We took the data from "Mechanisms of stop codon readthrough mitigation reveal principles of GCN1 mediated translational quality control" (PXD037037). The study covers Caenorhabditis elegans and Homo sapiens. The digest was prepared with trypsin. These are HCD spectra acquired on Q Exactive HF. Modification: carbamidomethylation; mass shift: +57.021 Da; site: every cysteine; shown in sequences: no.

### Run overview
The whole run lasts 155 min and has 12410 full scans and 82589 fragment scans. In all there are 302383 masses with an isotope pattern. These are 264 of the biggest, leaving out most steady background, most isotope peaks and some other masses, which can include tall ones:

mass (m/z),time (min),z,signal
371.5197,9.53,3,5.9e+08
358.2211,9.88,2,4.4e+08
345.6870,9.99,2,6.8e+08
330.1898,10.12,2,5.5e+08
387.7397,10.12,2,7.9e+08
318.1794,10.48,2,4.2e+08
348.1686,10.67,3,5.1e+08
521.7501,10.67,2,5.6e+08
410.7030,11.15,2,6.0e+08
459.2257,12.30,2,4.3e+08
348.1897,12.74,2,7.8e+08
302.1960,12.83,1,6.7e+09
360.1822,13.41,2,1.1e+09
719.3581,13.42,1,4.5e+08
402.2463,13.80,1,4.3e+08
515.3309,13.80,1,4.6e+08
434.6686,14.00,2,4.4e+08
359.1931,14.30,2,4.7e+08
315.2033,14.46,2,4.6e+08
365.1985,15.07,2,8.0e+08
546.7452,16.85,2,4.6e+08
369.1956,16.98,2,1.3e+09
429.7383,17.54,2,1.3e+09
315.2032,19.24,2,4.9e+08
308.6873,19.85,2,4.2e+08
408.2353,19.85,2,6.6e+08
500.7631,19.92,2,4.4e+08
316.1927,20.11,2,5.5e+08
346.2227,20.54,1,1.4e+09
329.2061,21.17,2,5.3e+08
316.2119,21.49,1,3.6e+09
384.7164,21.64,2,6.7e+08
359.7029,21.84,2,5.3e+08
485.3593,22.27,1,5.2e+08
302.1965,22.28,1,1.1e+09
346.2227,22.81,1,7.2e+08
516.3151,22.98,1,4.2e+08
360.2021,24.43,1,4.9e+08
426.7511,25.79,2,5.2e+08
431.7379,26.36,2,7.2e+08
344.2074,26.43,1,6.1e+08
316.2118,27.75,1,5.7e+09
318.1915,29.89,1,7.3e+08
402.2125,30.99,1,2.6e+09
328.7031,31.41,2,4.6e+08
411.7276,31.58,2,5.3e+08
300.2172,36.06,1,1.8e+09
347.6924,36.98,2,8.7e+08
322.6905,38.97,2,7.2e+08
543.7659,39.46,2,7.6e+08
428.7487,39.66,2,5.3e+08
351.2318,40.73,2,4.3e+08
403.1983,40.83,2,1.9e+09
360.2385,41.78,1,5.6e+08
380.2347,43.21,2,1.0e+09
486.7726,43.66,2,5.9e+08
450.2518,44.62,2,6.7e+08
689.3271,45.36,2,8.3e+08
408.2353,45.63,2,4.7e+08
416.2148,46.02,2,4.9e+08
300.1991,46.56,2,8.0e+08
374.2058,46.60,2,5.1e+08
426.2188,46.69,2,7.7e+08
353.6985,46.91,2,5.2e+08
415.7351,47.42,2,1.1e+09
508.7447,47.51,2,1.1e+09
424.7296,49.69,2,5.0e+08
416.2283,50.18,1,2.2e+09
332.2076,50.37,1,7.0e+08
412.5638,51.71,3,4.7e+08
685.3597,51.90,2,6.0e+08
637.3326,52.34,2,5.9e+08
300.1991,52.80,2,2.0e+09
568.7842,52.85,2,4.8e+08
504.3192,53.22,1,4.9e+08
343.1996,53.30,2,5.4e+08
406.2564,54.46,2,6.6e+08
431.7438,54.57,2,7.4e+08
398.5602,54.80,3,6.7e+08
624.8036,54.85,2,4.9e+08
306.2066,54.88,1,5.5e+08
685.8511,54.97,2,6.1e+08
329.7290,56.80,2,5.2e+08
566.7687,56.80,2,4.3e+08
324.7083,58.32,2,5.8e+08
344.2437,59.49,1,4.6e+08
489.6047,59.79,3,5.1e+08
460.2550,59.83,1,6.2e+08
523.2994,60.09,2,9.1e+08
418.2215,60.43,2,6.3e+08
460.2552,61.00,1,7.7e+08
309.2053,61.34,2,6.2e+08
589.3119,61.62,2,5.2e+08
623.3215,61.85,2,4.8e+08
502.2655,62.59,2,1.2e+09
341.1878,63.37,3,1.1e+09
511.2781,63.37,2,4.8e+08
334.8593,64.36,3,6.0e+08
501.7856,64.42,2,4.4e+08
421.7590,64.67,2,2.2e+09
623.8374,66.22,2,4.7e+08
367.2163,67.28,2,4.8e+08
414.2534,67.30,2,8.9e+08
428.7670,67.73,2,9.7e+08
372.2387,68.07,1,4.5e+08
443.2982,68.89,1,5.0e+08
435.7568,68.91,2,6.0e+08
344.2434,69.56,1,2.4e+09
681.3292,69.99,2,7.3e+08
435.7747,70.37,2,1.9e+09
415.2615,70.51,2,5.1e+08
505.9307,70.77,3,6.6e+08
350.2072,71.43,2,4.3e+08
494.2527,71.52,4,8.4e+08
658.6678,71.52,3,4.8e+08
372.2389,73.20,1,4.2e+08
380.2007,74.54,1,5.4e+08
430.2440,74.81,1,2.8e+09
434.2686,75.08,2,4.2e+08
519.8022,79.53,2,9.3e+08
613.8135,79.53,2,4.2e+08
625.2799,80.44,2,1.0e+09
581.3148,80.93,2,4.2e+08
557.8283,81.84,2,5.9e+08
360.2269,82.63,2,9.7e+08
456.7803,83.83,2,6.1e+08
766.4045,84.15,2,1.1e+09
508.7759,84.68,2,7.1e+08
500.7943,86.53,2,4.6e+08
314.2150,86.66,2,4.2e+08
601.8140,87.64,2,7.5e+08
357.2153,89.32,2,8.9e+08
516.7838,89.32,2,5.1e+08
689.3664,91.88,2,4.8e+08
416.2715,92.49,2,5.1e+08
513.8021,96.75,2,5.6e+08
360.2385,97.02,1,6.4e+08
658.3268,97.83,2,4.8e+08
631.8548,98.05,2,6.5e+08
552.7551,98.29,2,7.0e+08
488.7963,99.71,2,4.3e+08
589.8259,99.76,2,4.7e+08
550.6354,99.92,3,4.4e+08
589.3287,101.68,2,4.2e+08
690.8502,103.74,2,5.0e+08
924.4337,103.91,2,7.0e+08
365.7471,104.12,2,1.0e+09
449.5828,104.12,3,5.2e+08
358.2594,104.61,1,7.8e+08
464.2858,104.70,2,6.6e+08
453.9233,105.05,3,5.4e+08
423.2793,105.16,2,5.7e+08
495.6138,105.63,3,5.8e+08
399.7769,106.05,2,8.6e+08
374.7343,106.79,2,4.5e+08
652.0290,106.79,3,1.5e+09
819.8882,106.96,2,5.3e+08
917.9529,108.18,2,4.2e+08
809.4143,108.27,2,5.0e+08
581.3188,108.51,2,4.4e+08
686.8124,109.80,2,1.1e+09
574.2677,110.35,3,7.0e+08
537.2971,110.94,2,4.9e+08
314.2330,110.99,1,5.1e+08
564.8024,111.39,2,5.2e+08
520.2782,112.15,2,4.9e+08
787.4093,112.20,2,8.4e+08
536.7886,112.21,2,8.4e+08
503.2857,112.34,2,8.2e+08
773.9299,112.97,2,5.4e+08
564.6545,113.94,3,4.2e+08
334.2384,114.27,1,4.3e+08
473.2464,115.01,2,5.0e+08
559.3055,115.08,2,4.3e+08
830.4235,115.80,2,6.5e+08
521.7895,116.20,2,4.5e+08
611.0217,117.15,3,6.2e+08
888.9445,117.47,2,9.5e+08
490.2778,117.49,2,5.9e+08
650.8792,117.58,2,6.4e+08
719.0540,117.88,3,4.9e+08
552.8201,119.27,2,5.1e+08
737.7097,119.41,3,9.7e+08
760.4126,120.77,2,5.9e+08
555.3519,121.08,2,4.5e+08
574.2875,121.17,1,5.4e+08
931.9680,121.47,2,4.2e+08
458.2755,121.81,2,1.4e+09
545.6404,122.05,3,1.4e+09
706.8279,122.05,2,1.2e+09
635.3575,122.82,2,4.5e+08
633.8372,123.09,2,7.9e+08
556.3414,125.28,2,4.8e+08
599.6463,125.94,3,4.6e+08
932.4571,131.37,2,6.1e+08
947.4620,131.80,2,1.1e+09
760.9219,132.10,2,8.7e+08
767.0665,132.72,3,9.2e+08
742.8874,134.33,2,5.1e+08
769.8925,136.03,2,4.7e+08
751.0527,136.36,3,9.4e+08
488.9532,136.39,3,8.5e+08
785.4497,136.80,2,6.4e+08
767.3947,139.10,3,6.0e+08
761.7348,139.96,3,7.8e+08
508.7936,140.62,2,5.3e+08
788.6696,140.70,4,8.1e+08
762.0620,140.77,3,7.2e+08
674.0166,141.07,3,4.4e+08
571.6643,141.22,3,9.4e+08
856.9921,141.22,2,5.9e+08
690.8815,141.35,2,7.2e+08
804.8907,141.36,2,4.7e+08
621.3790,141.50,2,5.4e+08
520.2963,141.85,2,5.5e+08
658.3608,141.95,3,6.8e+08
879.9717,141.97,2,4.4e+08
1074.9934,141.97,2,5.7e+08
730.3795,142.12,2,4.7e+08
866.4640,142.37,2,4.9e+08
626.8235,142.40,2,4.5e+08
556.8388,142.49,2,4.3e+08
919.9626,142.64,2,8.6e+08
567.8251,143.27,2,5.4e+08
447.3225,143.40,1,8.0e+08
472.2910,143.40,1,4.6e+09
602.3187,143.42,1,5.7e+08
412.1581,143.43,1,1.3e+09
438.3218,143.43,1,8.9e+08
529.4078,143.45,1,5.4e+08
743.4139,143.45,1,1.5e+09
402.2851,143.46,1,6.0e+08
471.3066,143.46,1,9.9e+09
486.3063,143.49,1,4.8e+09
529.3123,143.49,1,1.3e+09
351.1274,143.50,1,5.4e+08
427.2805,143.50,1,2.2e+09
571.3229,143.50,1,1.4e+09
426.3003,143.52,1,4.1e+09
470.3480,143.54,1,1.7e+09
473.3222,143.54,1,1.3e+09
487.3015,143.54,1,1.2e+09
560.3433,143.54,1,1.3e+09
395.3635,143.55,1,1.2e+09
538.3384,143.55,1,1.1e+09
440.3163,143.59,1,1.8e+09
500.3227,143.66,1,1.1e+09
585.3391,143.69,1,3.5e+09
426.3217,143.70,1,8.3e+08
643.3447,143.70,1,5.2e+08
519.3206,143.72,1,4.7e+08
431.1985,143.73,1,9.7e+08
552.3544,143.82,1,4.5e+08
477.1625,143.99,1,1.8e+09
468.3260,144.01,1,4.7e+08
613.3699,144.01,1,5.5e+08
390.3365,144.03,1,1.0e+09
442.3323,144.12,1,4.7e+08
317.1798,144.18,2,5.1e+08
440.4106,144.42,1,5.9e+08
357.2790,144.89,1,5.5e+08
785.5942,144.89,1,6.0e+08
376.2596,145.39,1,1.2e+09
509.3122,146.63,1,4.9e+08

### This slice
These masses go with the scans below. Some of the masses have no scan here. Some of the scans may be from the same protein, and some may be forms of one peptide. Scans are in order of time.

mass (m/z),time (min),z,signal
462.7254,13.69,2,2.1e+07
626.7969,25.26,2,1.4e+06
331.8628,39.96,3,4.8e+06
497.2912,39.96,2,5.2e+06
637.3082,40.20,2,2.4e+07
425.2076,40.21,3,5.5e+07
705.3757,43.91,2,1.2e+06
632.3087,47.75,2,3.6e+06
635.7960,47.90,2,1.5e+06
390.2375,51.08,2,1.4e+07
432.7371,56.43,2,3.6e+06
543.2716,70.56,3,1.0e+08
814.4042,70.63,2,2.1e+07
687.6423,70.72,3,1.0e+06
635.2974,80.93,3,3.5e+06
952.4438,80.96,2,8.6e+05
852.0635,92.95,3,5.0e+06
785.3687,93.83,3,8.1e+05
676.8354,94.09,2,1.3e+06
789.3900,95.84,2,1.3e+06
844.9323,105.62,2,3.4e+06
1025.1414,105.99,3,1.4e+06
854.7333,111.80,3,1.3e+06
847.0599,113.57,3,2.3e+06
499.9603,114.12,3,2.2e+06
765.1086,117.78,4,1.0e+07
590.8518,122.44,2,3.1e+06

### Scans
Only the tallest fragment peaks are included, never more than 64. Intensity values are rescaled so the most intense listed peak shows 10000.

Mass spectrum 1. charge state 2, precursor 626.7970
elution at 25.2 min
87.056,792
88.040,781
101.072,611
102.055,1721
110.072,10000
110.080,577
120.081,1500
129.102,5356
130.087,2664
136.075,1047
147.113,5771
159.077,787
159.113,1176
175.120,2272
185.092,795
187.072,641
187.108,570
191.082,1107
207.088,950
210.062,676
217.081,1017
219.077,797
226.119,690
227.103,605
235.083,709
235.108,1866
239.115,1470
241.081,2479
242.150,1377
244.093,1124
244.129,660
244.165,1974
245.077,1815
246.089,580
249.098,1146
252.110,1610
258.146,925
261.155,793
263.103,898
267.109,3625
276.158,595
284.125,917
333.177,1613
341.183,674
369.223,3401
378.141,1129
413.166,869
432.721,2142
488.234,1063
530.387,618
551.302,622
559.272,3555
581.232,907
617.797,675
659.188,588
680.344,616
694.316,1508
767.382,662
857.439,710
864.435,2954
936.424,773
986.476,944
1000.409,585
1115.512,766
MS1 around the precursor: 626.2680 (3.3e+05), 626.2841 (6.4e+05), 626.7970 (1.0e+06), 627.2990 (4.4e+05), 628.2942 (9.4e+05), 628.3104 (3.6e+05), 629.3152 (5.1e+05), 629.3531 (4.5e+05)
Interpretation: HEEANLPEGEK
Chance of being right: 0.99
Protein: Putative neurobeachin homolog (sel-2, Q19317)
Peak annotations:
mz,ion
147.113,y(1) +K
276.158,y(2) +E
333.177,y(3) +G
559.272,y(5) +PE
857.439,y(8) +ANL
986.476,y(9) +E
1115.512,y(10) +E
267.109,b(2) +HE
581.232,b(5) +EAN
694.316,b(6) +L
129.102,y(1)-H2O
130.087,y(1)-NH3
258.146,y(2)-H2O
249.098,b(2)-H2O
378.141,b(3)-H2O
239.115,a(2)
159.077,EG-CO internal
187.072,EG internal
227.103,PE internal
284.125,PEG internal
413.166,PEGE internal
87.056,N immonium
102.055,E immonium
110.072,H immonium

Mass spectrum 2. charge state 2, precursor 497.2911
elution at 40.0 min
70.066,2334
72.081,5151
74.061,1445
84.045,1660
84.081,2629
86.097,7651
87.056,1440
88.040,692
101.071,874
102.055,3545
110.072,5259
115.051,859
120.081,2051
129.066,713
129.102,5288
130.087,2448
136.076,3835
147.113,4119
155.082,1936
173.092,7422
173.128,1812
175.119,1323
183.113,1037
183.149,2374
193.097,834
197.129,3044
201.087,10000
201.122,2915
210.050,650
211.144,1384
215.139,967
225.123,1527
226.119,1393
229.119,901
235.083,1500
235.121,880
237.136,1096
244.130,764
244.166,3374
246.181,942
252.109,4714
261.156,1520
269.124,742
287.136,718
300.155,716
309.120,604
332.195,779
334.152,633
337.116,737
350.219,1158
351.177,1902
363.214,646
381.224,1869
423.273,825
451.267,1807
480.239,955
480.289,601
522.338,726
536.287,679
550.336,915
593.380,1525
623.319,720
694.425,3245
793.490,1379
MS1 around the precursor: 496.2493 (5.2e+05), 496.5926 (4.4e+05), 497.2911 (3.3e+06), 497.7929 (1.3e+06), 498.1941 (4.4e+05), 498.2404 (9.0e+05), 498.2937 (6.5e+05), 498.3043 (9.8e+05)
Interpretation: AEVTLVHPK
Chance of being right: 0.99
Protein: Transthyretin-like family protein (ttr-54, Q22499)
Peak annotations:
mz,ion
147.113,y(1) +K
244.166,y(2) +P
381.224,y(3) +H
480.289,y(4) +V
593.380,y(5) +L
694.425,y(6) +T
793.490,y(7) +V
201.087,b(2) +AE
300.155,b(3) +V
129.102,y(1)-H2O
130.087,y(1)-NH3
363.214,y(3)-H2O
173.092,a(2)
173.128,VT-CO internal
183.113,VT-H2O internal
197.129,TL-H2O internal
201.122,VT internal
215.139,TL internal
229.119,EV internal
235.121,HP internal
237.136,VH internal
350.219,LVH internal
451.267,TLVH internal
70.066,P immonium
72.081,V immonium
74.061,T immonium
84.045,E-H2O immonium
84.081,K-NH3 immonium
86.097,L/I immonium
102.055,E immonium
110.072,H immonium

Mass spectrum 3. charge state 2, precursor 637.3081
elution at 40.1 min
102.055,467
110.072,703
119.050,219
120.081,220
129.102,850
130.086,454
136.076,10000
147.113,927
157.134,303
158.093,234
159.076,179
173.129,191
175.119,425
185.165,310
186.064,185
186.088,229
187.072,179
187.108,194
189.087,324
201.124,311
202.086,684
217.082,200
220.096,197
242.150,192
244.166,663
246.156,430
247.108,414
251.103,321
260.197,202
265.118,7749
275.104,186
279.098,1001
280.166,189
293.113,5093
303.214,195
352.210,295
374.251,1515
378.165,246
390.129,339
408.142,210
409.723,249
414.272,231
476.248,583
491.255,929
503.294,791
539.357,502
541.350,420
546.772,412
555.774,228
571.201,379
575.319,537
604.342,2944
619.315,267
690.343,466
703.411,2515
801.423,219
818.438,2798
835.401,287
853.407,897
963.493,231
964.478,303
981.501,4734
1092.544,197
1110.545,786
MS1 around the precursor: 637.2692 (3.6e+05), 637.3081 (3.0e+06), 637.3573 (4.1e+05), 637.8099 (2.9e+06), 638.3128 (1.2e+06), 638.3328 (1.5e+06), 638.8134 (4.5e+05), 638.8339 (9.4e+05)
Interpretation: YEYDVTEARK
Chance of being right: 0.99
Protein: Elongation factor 2 (eef-2, P29691)
Peak annotations:
mz,ion
147.113,y(1) +K
303.214,y(2) +R
374.251,y(3) +A
503.294,y(4) +E
604.342,y(5) +T
703.411,y(6) +V
352.210,y(6)(2+)
818.438,y(7) +D
409.723,y(7)(2+)
981.501,y(8) +Y
491.255,y(8)(2+)
1110.545,y(9) +E
555.774,y(9)(2+)
293.113,b(2) +YE
571.201,b(4) +YD
129.102,y(1)-H2O
130.086,y(1)-NH3
963.493,y(8)-H2O
964.478,y(8)-NH3
546.772,y(9)-H2O(2+)
275.104,b(2)-H2O
265.118,a(2)
173.129,VT-CO internal
201.124,VT internal
251.103,YD-CO internal
279.098,YD internal
378.165,YDV internal
390.129,EYD-H2O internal
408.142,EYD internal
102.055,E immonium
136.076,Y immonium

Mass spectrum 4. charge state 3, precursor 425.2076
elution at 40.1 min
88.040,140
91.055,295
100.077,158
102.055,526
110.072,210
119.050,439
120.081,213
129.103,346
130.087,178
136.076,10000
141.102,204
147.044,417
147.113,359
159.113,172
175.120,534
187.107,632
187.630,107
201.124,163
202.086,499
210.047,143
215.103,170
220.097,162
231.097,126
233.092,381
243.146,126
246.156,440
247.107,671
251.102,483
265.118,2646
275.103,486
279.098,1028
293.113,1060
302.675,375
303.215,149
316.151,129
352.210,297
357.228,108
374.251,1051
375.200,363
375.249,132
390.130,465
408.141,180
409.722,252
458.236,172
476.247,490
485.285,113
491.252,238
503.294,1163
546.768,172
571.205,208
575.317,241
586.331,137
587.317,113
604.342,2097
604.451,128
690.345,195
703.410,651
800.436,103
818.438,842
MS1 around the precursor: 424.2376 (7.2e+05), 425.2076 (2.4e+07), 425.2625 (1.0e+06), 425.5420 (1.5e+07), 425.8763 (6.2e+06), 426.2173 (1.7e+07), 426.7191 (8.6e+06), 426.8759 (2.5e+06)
The same neutral mass as scan 3, at another charge and at about the same time. Shared peaks include that scan's y(3), y(4), y(5), y(6), y(6)(2+), y(7), y(7)(2+) and y(8)(2+).
Interpretation: YEYDVTEARK
Chance of being right: 0.99
Protein: Elongation factor 2 (eef-2, P29691)
Peak annotations:
mz,ion
147.113,y(1) +K
303.215,y(2) +R
374.251,y(3) +A
187.630,y(3)(2+)
503.294,y(4) +E
604.342,y(5) +T
302.675,y(5)(2+)
703.410,y(6) +V
352.210,y(6)(2+)
818.438,y(7) +D
409.722,y(7)(2+)
491.252,y(8)(2+) +Y
293.113,b(2) +YE
571.205,b(4) +YD
129.103,y(1)-H2O
130.087,y(1)-NH3
357.228,y(3)-NH3
485.285,y(4)-H2O
243.146,y(4)-H2O(2+)
586.331,y(5)-H2O
587.317,y(5)-NH3
546.768,y(9)-H2O(2+)
275.103,b(2)-H2O
265.118,a(2)
187.107,DV-CO internal
201.124,VT internal
215.103,DV internal
231.097,TE internal
251.102,YD-CO internal
279.098,YD internal
316.151,DVT internal
390.130,EYD-H2O internal
408.141,EYD internal
458.236,TEAR internal
88.040,D immonium
102.055,E immonium
136.076,Y immonium

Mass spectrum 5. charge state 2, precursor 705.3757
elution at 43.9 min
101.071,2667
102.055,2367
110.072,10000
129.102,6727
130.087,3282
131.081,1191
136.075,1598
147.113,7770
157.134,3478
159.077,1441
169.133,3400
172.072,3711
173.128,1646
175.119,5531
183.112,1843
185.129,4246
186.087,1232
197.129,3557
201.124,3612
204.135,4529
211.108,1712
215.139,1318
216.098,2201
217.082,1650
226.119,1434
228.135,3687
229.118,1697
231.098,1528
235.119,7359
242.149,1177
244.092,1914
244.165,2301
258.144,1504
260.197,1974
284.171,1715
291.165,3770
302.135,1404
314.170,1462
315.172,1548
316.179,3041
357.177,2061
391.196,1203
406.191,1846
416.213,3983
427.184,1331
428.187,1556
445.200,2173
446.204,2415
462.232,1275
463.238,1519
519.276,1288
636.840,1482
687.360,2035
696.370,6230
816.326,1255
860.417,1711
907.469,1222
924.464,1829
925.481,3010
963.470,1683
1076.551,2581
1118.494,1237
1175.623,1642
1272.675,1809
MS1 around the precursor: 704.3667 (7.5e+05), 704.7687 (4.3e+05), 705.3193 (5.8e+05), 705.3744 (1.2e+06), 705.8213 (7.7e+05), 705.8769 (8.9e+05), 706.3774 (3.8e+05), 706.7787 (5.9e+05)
Interpretation: HPVLTSQQLDSGK
Chance of being right: 0.99
Protein: Transmembrane protein 65 (tag-321, Q95QS6)
Peak annotations:
mz,ion
147.113,y(1) +K
204.135,y(2) +G
291.165,y(3) +S
406.191,y(4) +D
519.276,y(5) +L
963.470,y(9)
1076.551,y(10) +L
1175.623,y(11) +V
1272.675,y(12) +P
636.840,y(12)(2+)
235.119,b(2) +HP
129.102,y(1)-H2O
130.087,y(1)-NH3
316.179,b(3)-H2O
696.370,precursor-H2O(2+)
357.177,QLD internal
445.200,TSQQ internal
101.071,Q immonium
110.072,H immonium

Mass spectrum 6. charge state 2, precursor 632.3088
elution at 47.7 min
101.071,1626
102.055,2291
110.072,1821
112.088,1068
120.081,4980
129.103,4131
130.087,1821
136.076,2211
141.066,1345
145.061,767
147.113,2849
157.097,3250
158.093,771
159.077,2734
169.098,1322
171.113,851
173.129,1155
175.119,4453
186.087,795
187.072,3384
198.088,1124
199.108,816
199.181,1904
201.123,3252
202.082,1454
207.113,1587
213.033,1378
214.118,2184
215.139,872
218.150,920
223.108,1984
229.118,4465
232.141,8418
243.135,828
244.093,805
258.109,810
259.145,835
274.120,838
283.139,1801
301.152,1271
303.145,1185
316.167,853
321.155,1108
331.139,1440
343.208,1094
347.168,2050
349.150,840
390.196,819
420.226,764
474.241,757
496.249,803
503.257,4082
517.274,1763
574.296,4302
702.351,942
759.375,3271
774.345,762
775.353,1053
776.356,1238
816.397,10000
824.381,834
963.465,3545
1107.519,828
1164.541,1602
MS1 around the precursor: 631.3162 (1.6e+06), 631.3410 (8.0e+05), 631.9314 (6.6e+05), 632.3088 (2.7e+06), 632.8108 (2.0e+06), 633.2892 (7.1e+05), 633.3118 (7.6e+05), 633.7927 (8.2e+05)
Interpretation: VGGSFGGQAGVDGR
Chance of being right: 0.99
Protein: RNA helicase (ddx-19, Q22308)
Peak annotations:
mz,ion
175.119,y(1) +R
232.141,y(2) +G
347.168,y(3) +D
503.257,y(5) +GV
574.296,y(6) +A
702.351,y(7) +Q
759.375,y(8) +G
816.397,y(9) +G
963.465,y(10) +F
1107.519,y(12) +GS
1164.541,y(13) +G
157.097,b(2) +VG
214.118,b(3) +G
301.152,b(4) +S
158.093,y(1)-NH3
283.139,b(4)-H2O
129.103,a(2)
145.061,GS internal
186.087,GQ internal
202.082,GGS internal
349.150,GGSF internal
101.071,Q immonium
112.088,R-NH3 immonium
120.081,F immonium

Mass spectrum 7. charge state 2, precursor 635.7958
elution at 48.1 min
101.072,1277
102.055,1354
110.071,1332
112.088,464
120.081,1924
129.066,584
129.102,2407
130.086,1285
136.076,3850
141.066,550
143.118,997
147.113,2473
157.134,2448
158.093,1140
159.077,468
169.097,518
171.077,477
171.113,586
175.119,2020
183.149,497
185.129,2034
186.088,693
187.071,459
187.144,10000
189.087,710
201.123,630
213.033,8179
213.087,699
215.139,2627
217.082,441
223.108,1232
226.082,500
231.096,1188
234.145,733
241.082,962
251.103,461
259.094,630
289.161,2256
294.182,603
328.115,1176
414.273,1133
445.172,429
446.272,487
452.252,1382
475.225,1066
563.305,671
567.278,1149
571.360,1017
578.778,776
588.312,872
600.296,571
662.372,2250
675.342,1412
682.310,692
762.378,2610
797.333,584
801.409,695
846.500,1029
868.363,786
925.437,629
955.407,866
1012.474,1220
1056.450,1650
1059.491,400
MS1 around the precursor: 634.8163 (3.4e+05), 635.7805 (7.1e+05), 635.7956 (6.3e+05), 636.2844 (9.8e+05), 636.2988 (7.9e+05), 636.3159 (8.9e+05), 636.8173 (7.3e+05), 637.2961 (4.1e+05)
Interpretation: TITSADDN(+0.98)GTFK
Chance of being right: 0.99
Protein: Transthyretin-like family protein (ttr-54, Q22499)
Peak annotations:
mz,ion
147.113,y(1) +K
294.182,y(2) +F
452.252,y(4) +GT
567.278,y(5) +N(+0.98)
682.310,y(6) +D
797.333,y(7) +D
868.363,y(8) +A
955.407,y(9) +S
1056.450,y(10) +T
215.139,b(2) +TI
129.102,y(1)-H2O
130.086,y(1)-NH3
187.144,a(2)
120.081,F immonium

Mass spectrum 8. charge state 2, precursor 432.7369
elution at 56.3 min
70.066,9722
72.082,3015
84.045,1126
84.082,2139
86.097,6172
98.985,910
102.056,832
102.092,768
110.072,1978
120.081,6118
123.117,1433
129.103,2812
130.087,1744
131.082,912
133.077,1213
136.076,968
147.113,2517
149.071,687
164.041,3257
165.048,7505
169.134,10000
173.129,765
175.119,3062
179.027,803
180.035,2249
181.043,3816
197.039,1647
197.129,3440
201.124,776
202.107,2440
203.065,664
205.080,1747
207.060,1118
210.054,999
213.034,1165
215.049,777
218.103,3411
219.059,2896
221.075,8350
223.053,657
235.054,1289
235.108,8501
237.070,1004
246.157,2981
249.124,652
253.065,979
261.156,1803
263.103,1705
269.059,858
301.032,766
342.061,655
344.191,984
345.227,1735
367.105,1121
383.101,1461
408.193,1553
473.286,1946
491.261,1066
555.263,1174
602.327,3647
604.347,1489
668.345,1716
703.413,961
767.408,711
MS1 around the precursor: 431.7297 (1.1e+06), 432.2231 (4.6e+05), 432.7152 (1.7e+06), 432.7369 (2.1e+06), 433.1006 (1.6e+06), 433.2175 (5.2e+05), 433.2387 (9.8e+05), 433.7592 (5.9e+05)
Interpretation: PVLFM(+15.99)NK
Chance of being right: 0.95
Protein: Elongation factor 2 (eef-2, P29691)
Peak annotations:
mz,ion
147.113,y(1) +K
261.156,y(2) +N
408.193,y(3) +M(+15.99)
555.263,y(4) +F
668.345,y(5) +L
767.408,y(6) +V
197.129,b(2) +PV
129.103,y(1)-H2O
130.087,y(1)-NH3
344.191,y(3)-CH4SO
491.261,y(4)-CH4SO
604.347,y(5)-CH4SO
703.413,y(6)-CH4SO
169.134,a(2)
70.066,P immonium
72.082,V immonium
84.082,K-NH3 immonium
86.097,L/I immonium
120.081,F immonium

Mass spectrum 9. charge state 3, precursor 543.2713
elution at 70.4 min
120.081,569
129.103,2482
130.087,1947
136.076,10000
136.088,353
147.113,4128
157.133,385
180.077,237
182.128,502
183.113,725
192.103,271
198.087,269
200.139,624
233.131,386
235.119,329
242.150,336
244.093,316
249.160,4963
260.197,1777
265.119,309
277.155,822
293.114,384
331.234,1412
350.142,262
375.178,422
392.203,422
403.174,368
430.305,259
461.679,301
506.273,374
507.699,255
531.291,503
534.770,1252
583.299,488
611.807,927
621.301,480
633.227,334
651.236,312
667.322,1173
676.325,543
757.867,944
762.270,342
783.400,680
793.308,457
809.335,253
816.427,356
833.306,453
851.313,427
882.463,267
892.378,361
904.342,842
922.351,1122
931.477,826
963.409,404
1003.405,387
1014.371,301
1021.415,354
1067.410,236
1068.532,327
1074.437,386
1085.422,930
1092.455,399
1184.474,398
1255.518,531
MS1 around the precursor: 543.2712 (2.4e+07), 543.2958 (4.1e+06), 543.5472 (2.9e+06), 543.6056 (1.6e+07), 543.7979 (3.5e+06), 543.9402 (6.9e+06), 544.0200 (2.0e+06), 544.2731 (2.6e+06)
Interpretation: LYEGPHDDEAAVAIK
Chance of being right: 0.99
Protein: Elongation factor 2 (eef-2, P29691)
Peak annotations:
mz,ion
147.113,y(1) +K
260.197,y(2) +I
331.234,y(3) +A
430.305,y(4) +V
931.477,y(9)
1068.532,y(10) +H
534.770,y(10)(2+)
583.299,y(11)(2+) +P
611.807,y(12)(2+) +G
676.325,y(13)(2+) +E
757.867,y(14)(2+) +Y
277.155,b(2) +LY
129.103,y(1)-H2O
130.087,y(1)-NH3
667.322,y(13)-H2O(2+)
249.160,a(2)
235.119,PH internal
242.150,AAV internal
265.119,YE-CO internal
293.114,YE internal
136.076,Y immonium

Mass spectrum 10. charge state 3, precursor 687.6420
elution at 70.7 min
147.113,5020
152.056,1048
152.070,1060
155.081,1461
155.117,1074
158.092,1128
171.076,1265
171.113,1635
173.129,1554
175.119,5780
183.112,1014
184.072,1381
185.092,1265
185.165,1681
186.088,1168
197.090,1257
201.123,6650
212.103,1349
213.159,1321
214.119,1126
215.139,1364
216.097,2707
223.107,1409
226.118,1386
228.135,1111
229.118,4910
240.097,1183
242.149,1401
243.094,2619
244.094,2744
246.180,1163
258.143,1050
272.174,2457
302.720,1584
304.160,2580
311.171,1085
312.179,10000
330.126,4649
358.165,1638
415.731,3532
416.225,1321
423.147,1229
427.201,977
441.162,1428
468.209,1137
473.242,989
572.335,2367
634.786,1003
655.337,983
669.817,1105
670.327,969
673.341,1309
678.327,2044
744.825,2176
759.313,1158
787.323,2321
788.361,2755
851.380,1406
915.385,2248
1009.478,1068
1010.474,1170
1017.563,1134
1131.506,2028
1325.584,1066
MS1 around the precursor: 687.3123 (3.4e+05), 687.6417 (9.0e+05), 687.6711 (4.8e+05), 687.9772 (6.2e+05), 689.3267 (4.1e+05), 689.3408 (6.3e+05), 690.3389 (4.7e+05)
Interpretation: GAGSSNVYGHDEVDFVDHR
Chance of being right: 0.99
Protein: NFX1-type zinc finger-containing protein 1 homolog (znfx-1, E9P860)
Peak annotations:
mz,ion
175.119,y(1) +R
312.179,y(2) +H
427.201,y(3) +D
673.341,y(5) +FV
788.361,y(6) +D
1131.506,y(9) +DEV
634.786,y(10)(2+) +H
1325.584,y(11) +G
744.825,y(12)(2+) +Y
851.380,y(14)(2+) +NV
186.088,b(3) +GAG
655.337,y(5)-H2O
759.313,b(15)-H2O(2+)
158.092,a(3)
216.097,AGS internal

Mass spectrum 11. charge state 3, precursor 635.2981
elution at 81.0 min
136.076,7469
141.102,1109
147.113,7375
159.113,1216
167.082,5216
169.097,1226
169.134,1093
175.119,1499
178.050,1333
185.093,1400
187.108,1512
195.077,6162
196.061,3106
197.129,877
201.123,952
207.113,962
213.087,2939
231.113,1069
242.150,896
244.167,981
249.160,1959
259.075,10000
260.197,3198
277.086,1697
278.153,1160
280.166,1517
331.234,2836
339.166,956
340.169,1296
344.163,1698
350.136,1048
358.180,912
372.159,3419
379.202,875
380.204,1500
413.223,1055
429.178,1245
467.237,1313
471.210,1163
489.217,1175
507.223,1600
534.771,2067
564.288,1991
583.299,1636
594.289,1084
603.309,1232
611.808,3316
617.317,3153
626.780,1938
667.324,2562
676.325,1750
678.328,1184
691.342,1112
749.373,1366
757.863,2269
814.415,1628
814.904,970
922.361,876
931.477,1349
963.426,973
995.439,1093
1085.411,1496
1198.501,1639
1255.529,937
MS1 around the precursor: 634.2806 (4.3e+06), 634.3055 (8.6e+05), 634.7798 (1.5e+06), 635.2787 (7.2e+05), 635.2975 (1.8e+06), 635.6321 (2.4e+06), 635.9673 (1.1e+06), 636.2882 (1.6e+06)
Compared with scan 9, the neutral mass is about 276.08 Da heavier. Recurring here: scan 9's y(2), y(3), y(9), y(10)(2+), y(11)(2+), y(12)(2+), y(13)(2+) and y(14)(2+).
Interpretation: EM(+15.99)LYEGPHDDEAAVAIK
Chance of being right: 0.99
Protein: Elongation factor 2 (eef-2, P29691)
Peak annotations:
mz,ion
147.113,y(1) +K
260.197,y(2) +I
331.234,y(3) +A
931.477,y(9)
534.771,y(10)(2+) +H
583.299,y(11)(2+) +P
611.808,y(12)(2+) +G
676.325,y(13)(2+) +E
757.863,y(14)(2+) +Y
277.086,b(2) +EM(+15.99)
667.324,y(13)-H2O(2+)
213.087,b(2)-CH4SO
259.075,b(2)-H2O
372.159,b(3)-H2O
242.150,AAV internal
350.136,YEG internal
136.076,Y immonium

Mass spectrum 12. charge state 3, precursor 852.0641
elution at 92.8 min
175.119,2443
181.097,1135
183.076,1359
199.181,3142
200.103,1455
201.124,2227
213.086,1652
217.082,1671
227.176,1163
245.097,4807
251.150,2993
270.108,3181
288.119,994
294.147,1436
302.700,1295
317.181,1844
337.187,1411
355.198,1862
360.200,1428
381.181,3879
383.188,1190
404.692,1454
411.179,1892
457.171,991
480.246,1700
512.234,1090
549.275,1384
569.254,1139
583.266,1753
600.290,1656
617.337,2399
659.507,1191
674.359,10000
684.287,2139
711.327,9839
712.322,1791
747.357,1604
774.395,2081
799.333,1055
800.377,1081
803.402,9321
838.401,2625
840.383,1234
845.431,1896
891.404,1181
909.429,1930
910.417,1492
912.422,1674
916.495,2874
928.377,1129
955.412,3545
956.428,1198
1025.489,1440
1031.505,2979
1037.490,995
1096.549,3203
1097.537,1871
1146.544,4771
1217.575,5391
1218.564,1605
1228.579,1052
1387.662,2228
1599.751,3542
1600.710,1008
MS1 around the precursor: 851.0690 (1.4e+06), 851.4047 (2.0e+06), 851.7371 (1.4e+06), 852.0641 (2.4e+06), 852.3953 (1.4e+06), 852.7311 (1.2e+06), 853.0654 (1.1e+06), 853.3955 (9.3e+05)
Interpretation: LHCTAQPM(+15.99)PDGLADDIEGGTVNAR
Chance of being right: 0.99
Protein: Elongation factor 2 (eef-2, P29691)
Peak annotations:
mz,ion
175.119,y(1) +R
360.200,y(3) +NA
617.337,y(6) +GTV
674.359,y(7) +G
803.402,y(8) +E
916.495,y(9) +I
1031.505,y(10) +D
1146.544,y(11) +D
1217.575,y(12) +A
1387.662,y(14) +GL
1599.751,y(16) +PD
800.377,y(16)(2+)
251.150,b(2) +LH
411.179,b(3) +C
512.234,b(4) +T
583.266,b(5) +A
711.327,b(6) +Q
404.692,b(7)(2+) +P
955.412,b(8) +M(+15.99)
600.290,y(12)-H2O(2+)
383.188,a(3)
200.103,AQ internal
201.124,TV internal
213.086,PD internal
245.097,PM(+15.99) internal
270.108,PDG internal
569.254,PDGLAD internal

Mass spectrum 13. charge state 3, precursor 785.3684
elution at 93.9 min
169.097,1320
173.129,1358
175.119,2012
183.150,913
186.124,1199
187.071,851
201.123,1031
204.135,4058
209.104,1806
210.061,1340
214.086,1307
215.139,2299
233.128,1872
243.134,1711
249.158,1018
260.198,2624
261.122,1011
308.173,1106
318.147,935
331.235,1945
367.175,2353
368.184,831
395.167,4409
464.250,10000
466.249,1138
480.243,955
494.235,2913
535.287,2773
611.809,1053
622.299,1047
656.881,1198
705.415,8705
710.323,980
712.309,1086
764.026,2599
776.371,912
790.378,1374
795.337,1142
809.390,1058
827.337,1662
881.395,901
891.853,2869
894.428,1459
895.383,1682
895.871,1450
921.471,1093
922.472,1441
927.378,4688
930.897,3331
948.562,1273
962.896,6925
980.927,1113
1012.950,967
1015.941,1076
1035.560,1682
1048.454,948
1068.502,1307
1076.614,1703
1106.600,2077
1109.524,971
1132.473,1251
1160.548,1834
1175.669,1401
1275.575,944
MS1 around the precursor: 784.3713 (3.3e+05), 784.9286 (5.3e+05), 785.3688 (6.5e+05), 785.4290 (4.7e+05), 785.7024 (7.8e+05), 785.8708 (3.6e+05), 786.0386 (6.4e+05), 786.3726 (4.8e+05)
Against scan 11, this peptide measures about 450.21 Da heavier. Shared peaks include that scan's y(2), y(3) and y(12)(2+).
Interpretation: YRMEM(+15.99)LYEGPHDDEAAVAIK
Chance of being right: 0.55
Alternative assignments: YRM(+15.99)EMLYEGPHDDEAAVAIK [0.35]
Localization is not certain.
Protein: Elongation factor 2 (eef-2, P29691)
Peak annotations (top candidate):
mz,ion
260.198,y(2) +IK
331.235,y(3) +A
466.249,y(9)(2+)
611.809,y(12)(2+) +GPH
1132.473,b(8)
712.309,b(11)(2+) +GPH
827.337,b(13)(2+) +DD
891.853,b(14)(2+) +E
927.378,b(15)(2+) +A
962.896,b(16)(2+) +A
776.371,b(6)-CH4SO
Another precursor seems to contribute: ADAHVQSVLLAPYGK, 2+, precursor 784.93. Ions: b(2) 187.071, y(2) 204.135, b(4) 395.167, y(4) 464.250, b(5) 494.235, y(5) 535.287, b(6) 622.299

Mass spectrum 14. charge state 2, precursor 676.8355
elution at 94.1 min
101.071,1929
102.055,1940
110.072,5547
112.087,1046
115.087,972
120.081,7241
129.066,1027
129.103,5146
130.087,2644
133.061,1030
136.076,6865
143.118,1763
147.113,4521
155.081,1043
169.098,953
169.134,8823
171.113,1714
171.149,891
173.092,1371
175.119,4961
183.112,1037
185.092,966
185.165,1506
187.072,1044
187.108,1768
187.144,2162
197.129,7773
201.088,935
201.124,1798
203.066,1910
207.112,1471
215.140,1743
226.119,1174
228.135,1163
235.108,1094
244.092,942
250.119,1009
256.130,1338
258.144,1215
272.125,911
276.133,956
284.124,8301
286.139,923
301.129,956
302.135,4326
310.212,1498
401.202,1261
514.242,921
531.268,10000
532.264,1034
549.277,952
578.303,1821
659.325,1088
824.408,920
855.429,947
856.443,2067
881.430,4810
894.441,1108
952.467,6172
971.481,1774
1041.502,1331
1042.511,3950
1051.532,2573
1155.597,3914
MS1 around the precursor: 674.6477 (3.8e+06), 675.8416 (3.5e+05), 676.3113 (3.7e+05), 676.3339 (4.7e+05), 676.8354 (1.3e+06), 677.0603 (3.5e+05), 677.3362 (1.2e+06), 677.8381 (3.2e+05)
Interpretation: DSVVAGFQW(+15.99)ATR
Chance of being right: 0.70
Protein: Elongation factor 2 (eef-2, P29691), if the peptide is right
Peak annotations:
mz,ion
175.119,y(1) +R
549.277,y(4) +W(+15.99)AT
824.408,y(6) +FQ
881.430,y(7) +G
952.467,y(8) +A
1051.532,y(9) +V
203.066,b(2) +DS
302.135,b(3) +V
401.202,b(4) +V
531.268,y(4)-H2O
659.325,y(5)-H2O
284.124,b(3)-H2O
228.135,VAG internal
276.133,AGF internal
101.071,Q immonium
112.087,R-NH3 immonium
120.081,F immonium

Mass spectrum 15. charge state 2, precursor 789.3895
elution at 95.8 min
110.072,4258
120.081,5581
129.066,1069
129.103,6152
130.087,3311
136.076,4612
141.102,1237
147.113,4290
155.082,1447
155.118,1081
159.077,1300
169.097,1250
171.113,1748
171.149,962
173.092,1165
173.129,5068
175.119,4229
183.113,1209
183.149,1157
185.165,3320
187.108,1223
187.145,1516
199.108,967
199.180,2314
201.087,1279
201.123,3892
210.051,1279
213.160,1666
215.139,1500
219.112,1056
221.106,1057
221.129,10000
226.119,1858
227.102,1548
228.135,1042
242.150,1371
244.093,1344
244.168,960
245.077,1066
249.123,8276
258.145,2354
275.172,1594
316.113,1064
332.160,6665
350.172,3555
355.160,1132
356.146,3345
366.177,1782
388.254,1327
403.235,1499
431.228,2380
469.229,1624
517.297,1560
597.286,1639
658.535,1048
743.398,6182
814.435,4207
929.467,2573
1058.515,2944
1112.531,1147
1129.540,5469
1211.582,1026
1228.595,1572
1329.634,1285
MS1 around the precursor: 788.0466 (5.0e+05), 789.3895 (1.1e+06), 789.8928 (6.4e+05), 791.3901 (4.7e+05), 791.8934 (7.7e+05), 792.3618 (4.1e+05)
Interpretation: TFTVAEDAPEELQK
Chance of being right: 0.99
Protein: CENP-C-like protein HCP-4 (hcp-4, G5EDA3)
Peak annotations:
mz,ion
147.113,y(1) +K
275.172,y(2) +Q
388.254,y(3) +L
517.297,y(4) +E
743.398,y(6) +PE
814.435,y(7) +A
929.467,y(8) +D
1058.515,y(9) +E
1129.540,y(10) +A
1228.595,y(11) +V
1329.634,y(12) +T
249.123,b(2) +TF
350.172,b(3) +T
129.103,y(1)-H2O
130.087,y(1)-NH3
258.145,y(2)-NH3
1112.531,y(10)-NH3
1211.582,y(11)-NH3
332.160,b(3)-H2O
431.228,b(4)-H2O
221.129,a(2)
141.102,AP-CO internal
169.097,AP internal
171.113,VA internal
173.092,AE-CO internal
173.129,TV-CO internal
183.113,TV-H2O internal
199.108,PE-CO internal
201.087,AE internal
201.123,TV internal
227.102,PE internal
242.150,LQ internal
245.077,ED internal
316.113,AED internal
356.146,PEE internal
469.229,PEEL internal
597.286,PEELQ internal
120.081,F immonium

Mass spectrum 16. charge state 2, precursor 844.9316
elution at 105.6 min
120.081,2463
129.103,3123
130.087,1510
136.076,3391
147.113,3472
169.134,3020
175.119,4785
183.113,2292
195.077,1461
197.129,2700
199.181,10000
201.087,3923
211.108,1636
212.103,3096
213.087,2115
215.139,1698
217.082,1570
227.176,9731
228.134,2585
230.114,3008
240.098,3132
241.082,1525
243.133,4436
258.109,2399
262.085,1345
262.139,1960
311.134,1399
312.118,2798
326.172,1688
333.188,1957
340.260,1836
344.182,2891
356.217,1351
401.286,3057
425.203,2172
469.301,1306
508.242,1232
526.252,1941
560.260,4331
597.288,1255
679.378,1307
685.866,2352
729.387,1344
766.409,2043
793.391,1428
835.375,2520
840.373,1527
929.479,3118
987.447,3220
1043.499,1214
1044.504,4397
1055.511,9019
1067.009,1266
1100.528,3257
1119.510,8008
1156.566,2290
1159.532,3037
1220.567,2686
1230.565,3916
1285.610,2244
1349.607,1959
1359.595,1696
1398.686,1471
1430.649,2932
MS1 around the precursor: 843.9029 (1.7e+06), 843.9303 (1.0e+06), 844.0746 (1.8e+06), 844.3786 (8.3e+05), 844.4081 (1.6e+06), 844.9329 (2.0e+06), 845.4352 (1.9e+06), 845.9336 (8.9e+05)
Interpretation: LIIETPNDAM(+15.99)EIASR
Chance of being right: 0.99
Protein: Transmembrane protein 65 (tag-321, Q95QS6)
Peak annotations:
mz,ion
175.119,y(1) +R
333.188,y(3) +AS
793.391,y(7)
1119.510,y(10) +PND
560.260,y(10)(2+)
1220.567,y(11) +T
1349.607,y(12) +E
227.176,b(2) +LI
340.260,b(3) +I
469.301,b(4) +E
729.387,y(7)-CH4SO
1055.511,y(10)-CH4SO
1156.566,y(11)-CH4SO
1285.610,y(12)-CH4SO
1398.686,y(13)-CH4SO
199.181,a(2)
326.172,IET-H2O internal
344.182,IET internal
356.217,IIE internal

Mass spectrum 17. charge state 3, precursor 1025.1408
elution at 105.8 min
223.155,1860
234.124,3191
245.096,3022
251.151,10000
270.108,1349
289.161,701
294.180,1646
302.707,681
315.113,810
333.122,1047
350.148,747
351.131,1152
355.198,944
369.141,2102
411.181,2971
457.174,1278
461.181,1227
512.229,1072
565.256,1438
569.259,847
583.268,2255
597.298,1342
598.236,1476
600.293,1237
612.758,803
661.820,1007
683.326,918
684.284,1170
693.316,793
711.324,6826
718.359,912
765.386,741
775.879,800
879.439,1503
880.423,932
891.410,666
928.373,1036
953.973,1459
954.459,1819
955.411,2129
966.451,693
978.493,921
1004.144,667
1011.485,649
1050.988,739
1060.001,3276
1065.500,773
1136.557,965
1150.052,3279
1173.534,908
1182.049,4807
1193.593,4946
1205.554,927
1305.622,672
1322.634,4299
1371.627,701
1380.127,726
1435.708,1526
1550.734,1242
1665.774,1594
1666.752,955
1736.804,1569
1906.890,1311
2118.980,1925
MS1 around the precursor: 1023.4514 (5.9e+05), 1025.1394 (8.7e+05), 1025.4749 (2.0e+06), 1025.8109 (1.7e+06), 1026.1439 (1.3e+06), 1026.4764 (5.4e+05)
Compared with scan 12, this peptide measures about 519.23 Da heavier. Shared peaks include scan 12's b(2), b(3), b(4), b(5), b(6) and b(8). Moved by the same mass: scan 12's y(3) to 879.439 (y(7) here), y(6) to 1136.557 (y(10) here), y(7) to 1193.593 (y(11) here), y(8) to 1322.634 (y(12) here), y(9) to 1435.708 (y(13) here).
Interpretation: LHCTAQPM(+15.99)PDGLADDIEGGTVNARDEFK
Chance of being right: 0.99
Protein: Elongation factor 2 (eef-2, P29691)
Peak annotations:
mz,ion
294.180,y(2) +FK
765.386,y(6)
879.439,y(7) +N
978.493,y(8) +V
1136.557,y(10) +GT
1193.593,y(11) +G
597.298,y(11)(2+)
1322.634,y(12) +E
661.820,y(12)(2+)
1435.708,y(13) +I
718.359,y(13)(2+)
1550.734,y(14) +D
775.879,y(14)(2+)
1665.774,y(15) +D
1736.804,y(16) +A
1906.890,y(18) +GL
953.973,y(18)(2+)
1011.485,y(19)(2+) +D
2118.980,y(20) +P
1060.001,y(20)(2+)
1182.049,y(22)(2+) +PM(+15.99)
251.151,b(2) +LH
411.181,b(3) +C
512.229,b(4) +T
583.268,b(5) +A
711.324,b(6) +Q
955.411,b(8) +PM(+15.99)
612.758,b(11)(2+) +PDG
1305.622,y(12)-NH3
1050.988,y(20)-H2O(2+)
1150.052,y(22)-CH4SO(2+)
1173.534,y(22)-NH3(2+)
565.256,b(5)-H2O
693.316,b(6)-H2O
891.410,b(8)-CH4SO
223.155,a(2)
683.326,a(6)
245.096,PM(+15.99) internal
270.108,PDG internal
315.113,CTA-H2O internal
333.122,CTA internal
457.174,PM(+15.99)PD internal
461.181,CTAQ internal
569.259,PDGLAD internal

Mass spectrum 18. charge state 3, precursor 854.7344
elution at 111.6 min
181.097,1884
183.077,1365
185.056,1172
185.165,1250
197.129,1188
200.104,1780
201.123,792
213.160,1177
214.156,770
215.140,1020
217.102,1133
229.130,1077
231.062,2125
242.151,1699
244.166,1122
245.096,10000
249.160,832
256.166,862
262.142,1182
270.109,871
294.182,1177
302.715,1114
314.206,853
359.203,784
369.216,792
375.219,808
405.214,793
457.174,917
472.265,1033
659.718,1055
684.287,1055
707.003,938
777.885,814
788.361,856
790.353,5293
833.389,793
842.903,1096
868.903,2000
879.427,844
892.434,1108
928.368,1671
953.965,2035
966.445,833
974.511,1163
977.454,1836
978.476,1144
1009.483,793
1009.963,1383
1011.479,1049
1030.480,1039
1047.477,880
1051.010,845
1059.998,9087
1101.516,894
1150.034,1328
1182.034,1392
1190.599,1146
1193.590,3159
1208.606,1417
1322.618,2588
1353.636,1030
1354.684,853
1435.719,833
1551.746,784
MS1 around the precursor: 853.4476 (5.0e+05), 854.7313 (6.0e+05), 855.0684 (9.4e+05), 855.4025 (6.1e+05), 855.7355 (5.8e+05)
Compared with scan 17, the neutral mass is about 511.22 Da lighter. Recurring here: that scan's y(7), y(11), y(12), y(13), y(18)(2+), y(19)(2+), y(20)(2+) and y(22)(2+). Moved by the same mass: that scan's b(6) to 200.104 (b(2) here).
Interpretation: AQPM(+15.99)PDGLADDIEGGTVNARDEFK
Chance of being right: 0.75
Alternative assignments: AQP(+15.99)MPDGLADDIEGGTVNARDEFK [0.10]
Localization is not certain.
Protein: Elongation factor 2 (eef-2, P29691)
Peak annotations (top candidate):
mz,ion
294.182,y(2) +FK
879.427,y(7)
1193.590,y(11)
1322.618,y(12) +E
1435.719,y(13) +I
833.389,y(15)(2+) +DD
868.903,y(16)(2+) +A
953.965,y(18)(2+) +GL
1011.479,y(19)(2+) +D
1059.998,y(20)(2+) +P
1182.034,y(22)(2+) +PM(+15.99)
788.361,y(22)(3+)
200.104,b(2) +AQ
405.214,y(3)-H2O
1051.010,y(20)-H2O(2+)
183.077,b(2)-NH3
242.151,GLA internal
270.109,PDG internal
457.174,PM(+15.99)PD internal

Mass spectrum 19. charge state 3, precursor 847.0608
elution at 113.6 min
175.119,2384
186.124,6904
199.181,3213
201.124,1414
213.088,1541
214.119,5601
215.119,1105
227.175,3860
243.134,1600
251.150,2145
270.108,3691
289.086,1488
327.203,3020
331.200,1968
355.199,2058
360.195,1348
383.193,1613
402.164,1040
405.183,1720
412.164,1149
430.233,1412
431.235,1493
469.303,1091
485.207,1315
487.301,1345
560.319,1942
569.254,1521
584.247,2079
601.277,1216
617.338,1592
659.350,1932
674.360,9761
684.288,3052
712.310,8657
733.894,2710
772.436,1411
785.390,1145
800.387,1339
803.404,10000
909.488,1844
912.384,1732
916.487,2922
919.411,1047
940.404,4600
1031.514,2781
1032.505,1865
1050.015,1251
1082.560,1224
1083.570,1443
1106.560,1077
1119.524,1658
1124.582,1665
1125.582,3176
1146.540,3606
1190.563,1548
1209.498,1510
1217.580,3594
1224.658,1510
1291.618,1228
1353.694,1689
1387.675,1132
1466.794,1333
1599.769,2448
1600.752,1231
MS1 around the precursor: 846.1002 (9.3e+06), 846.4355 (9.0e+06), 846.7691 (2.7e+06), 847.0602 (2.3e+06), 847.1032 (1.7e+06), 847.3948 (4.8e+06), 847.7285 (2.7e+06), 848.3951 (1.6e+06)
Compared with scan 12, the neutral mass is about 15.01 Da lighter. The peaks in common include scan 12's y(8), y(9), y(10), y(11), y(12), y(14), y(16) and y(16)(2+). Shifted by that mass: that scan's b(8) to 940.404.
Interpretation: LHCTAQ(+0.98)PMPDGLADDIEGGTVNAR
Chance of being right: 0.60
Protein: Elongation factor 2 (eef-2, P29691), if the peptide is right
Peak annotations:
mz,ion
175.119,y(1) +R
560.319,y(5)
617.338,y(6) +G
674.360,y(7) +G
803.404,y(8) +E
916.487,y(9) +I
1031.514,y(10) +D
1146.540,y(11) +D
1217.580,y(12) +A
1387.675,y(14) +GL
1599.769,y(16) +PD
800.387,y(16)(2+)
251.150,b(2) +LH
712.310,b(6)
405.183,b(7)(2+) +P
940.404,b(8) +M
1209.498,b(11) +PDG
785.390,y(8)-H2O
186.124,VN-CO internal
201.124,TV internal
213.088,PD internal
214.119,VN internal
243.134,IE internal
270.108,PDG internal
383.193,PDGL internal
569.254,PDGLAD internal

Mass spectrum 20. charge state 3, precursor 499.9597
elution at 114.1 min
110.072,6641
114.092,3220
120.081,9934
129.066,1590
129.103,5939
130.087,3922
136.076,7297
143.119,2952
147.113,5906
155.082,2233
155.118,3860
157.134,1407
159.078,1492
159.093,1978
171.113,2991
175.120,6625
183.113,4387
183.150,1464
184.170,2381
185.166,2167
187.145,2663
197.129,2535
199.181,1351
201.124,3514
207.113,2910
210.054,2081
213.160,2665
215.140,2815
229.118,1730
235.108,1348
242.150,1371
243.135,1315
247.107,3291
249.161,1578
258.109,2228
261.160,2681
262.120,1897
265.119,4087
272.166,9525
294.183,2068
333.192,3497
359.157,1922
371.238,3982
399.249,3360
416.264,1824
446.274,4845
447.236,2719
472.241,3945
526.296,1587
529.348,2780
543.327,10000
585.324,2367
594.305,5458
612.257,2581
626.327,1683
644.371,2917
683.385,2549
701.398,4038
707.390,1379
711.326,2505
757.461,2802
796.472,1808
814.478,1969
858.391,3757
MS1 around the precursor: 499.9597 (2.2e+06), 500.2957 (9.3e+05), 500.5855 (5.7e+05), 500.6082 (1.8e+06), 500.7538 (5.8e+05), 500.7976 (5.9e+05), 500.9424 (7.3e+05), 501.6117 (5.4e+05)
Interpretation: LTEQIVIGTPGITR
Chance of being right: 0.99
Protein: RNA helicase (ddx-19, Q22308)
Peak annotations:
mz,ion
175.120,y(1) +R
446.274,y(4) +GIT
543.327,y(5) +P
272.166,y(5)(2+)
644.371,y(6) +T
701.398,y(7) +G
814.478,y(8) +I
215.140,b(2) +LT
472.241,b(4) +EQ
585.324,b(5) +I
371.238,y(3)-H2O
526.296,y(5)-NH3
683.385,y(7)-H2O
796.472,y(8)-H2O
197.129,b(2)-H2O
187.145,a(2)
359.157,TEQ internal

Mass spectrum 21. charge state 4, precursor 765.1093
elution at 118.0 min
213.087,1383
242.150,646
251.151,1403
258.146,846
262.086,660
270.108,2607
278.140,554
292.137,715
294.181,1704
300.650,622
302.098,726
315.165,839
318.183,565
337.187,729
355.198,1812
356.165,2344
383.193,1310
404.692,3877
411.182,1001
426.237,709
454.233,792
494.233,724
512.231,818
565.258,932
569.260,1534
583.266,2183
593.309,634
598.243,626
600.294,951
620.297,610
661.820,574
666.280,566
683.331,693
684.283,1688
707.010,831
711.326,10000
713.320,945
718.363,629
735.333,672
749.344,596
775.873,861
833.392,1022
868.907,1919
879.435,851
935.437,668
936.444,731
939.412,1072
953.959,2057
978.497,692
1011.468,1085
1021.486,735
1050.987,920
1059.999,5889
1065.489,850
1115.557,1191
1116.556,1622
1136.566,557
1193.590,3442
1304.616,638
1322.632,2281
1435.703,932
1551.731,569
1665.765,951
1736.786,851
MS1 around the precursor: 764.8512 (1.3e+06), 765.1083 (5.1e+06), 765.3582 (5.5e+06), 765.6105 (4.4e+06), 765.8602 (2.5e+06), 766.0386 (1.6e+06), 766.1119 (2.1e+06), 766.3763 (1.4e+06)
Relative to scan 17, the neutral mass is about 15.99 Da lighter. Shared peaks include that scan's y(13), y(13)(2+), y(14)(2+), y(15), y(16), y(18)(2+), y(19)(2+) and y(20)(2+). Moved by the same mass: scan 17's b(8) to 939.412.
Interpretation: LHCTAQPMPDGLADDIEGGTVNARDEFK
Chance of being right: 0.99
Protein: Elongation factor 2 (eef-2, P29691)
Peak annotations:
mz,ion
294.181,y(2) +FK
383.193,y(6)(2+)
879.435,y(7) +N
978.497,y(8) +V
1136.566,y(10) +GT
1193.590,y(11) +G
1322.632,y(12) +E
661.820,y(12)(2+)
1435.703,y(13) +I
718.363,y(13)(2+)
775.873,y(14)(2+) +D
1665.765,y(15) +D
833.392,y(15)(2+)
1736.786,y(16) +A
868.907,y(16)(2+)
953.959,y(18)(2+) +GL
1011.468,y(19)(2+) +D
1059.999,y(20)(2+) +P
707.010,y(20)(3+)
251.151,b(2) +LH
411.182,b(3) +C
512.231,b(4) +T
583.266,b(5) +A
292.137,b(5)(2+)
711.326,b(6) +Q
356.165,b(6)(2+)
404.692,b(7)(2+) +P
939.412,b(8) +M
1304.616,y(12)-H2O
1050.987,y(20)-H2O(2+)
565.258,b(5)-H2O
683.331,a(6)
213.087,PD internal
242.150,GLA internal
258.146,GTV internal
262.086,CT internal
270.108,PDG internal
302.098,ADD internal
315.165,TVN internal
569.260,PDGLAD internal

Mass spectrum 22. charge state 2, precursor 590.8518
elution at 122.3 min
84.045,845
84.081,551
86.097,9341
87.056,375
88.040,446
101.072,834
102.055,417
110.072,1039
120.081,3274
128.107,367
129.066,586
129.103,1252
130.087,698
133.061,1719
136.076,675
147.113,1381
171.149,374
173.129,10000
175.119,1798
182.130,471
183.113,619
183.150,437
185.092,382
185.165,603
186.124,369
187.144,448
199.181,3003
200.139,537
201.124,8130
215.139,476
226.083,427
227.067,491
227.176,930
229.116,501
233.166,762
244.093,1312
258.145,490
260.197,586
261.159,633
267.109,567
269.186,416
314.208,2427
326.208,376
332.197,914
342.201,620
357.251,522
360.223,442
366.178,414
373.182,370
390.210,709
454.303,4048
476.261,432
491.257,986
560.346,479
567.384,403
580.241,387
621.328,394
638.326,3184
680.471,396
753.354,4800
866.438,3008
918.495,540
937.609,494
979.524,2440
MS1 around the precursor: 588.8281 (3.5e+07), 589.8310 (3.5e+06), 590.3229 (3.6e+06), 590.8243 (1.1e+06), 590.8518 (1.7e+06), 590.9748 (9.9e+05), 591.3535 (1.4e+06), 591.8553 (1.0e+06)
Interpretation: DQSGIILPPIK
Chance of being right: 0.99
Protein: Putative neurobeachin homolog (sel-2, Q19317)
Peak annotations:
mz,ion
147.113,y(1) +K
260.197,y(2) +I
357.251,y(3) +P
454.303,y(4) +P
567.384,y(5) +L
680.471,y(6) +I
937.609,y(9) +SGI
244.093,b(2) +DQ
129.103,y(1)-H2O
130.087,y(1)-NH3
226.083,b(2)-H2O
227.067,b(2)-NH3
88.040,a(1)
258.145,SGI internal
84.045,Q-NH3 immonium
84.081,K-NH3 immonium
86.097,L/I immonium
101.072,Q immonium

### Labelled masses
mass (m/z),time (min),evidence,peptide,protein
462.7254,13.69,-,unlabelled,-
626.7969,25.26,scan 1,HEEANLPEGEK,sel-2
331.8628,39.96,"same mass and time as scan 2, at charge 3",AEVTLVHPK,ttr-54
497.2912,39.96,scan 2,AEVTLVHPK,ttr-54
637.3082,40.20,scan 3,YEYDVTEARK,eef-2
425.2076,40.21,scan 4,YEYDVTEARK,eef-2
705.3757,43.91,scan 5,HPVLTSQQLDSGK,tag-321
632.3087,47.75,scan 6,VGGSFGGQAGVDGR,ddx-19
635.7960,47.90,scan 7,TITSADDN(+0.98)GTFK,ttr-54
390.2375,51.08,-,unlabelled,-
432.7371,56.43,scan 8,PVLFM(+15.99)NK,eef-2
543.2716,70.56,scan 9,LYEGPHDDEAAVAIK,eef-2
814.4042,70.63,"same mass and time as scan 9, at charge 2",LYEGPHDDEAAVAIK,eef-2
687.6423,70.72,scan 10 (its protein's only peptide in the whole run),GAGSSNVYGHDEVDFVDHR,znfx-1 (rests on one peptide)
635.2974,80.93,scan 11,EM(+15.99)LYEGPHDDEAAVAIK,eef-2
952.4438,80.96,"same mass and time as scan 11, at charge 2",EM(+15.99)LYEGPHDDEAAVAIK,eef-2
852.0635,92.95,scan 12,LHCTAQPM(+15.99)PDGLADDIEGGTVNAR,eef-2
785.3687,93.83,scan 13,YRMEM(+15.99)LYEGPHDDEAAVAIK (site uncertain),eef-2
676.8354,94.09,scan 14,DSVVAGFQW(+15.99)ATR (uncertain),"eef-2, if the peptide is right"
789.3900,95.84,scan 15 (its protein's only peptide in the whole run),TFTVAEDAPEELQK,hcp-4 (rests on one peptide)
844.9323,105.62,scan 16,LIIETPNDAM(+15.99)EIASR,tag-321
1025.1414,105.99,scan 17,LHCTAQPM(+15.99)PDGLADDIEGGTVNARDEFK,eef-2
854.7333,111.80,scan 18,AQPM(+15.99)PDGLADDIEGGTVNARDEFK (site uncertain),eef-2
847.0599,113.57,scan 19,LHCTAQ(+0.98)PMPDGLADDIEGGTVNAR (uncertain),"eef-2, if the peptide is right"
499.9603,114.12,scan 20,LTEQIVIGTPGITR,ddx-19
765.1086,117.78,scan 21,LHCTAQPMPDGLADDIEGGTVNARDEFK,eef-2
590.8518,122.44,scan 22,DQSGIILPPIK,sel-2

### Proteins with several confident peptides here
- Scans 1 and 22: 2 peptides of Putative neurobeachin homolog (sel-2, Q19317). These scans cover residues 312-322 and 1631-1641 of its 2507 residues.
- Scans 2 and 7: 2 peptides of Transthyretin-like family protein (ttr-54, Q22499). These scans cover residues 67-78 and 109-117 of its 138 residues.
- Scans 3, 4, 8, 9, 11, 12, 13, 17, 18 and 21: 8 peptides of Elongation factor 2 (eef-2, P29691). These scans cover residues 165-171, 361-380, 596-623 and 633-642 of its 852 residues. Scans 14 and 19 may belong here too.
- Scans 5 and 16: 2 peptides of Transmembrane protein 65 (tag-321, Q95QS6). These scans cover residues 44-58 and 165-177 of its 224 residues.
- Scans 6 and 20: 2 peptides of RNA helicase (ddx-19, Q22308). These scans cover residues 75-88 and 737-750 of its 1022 residues.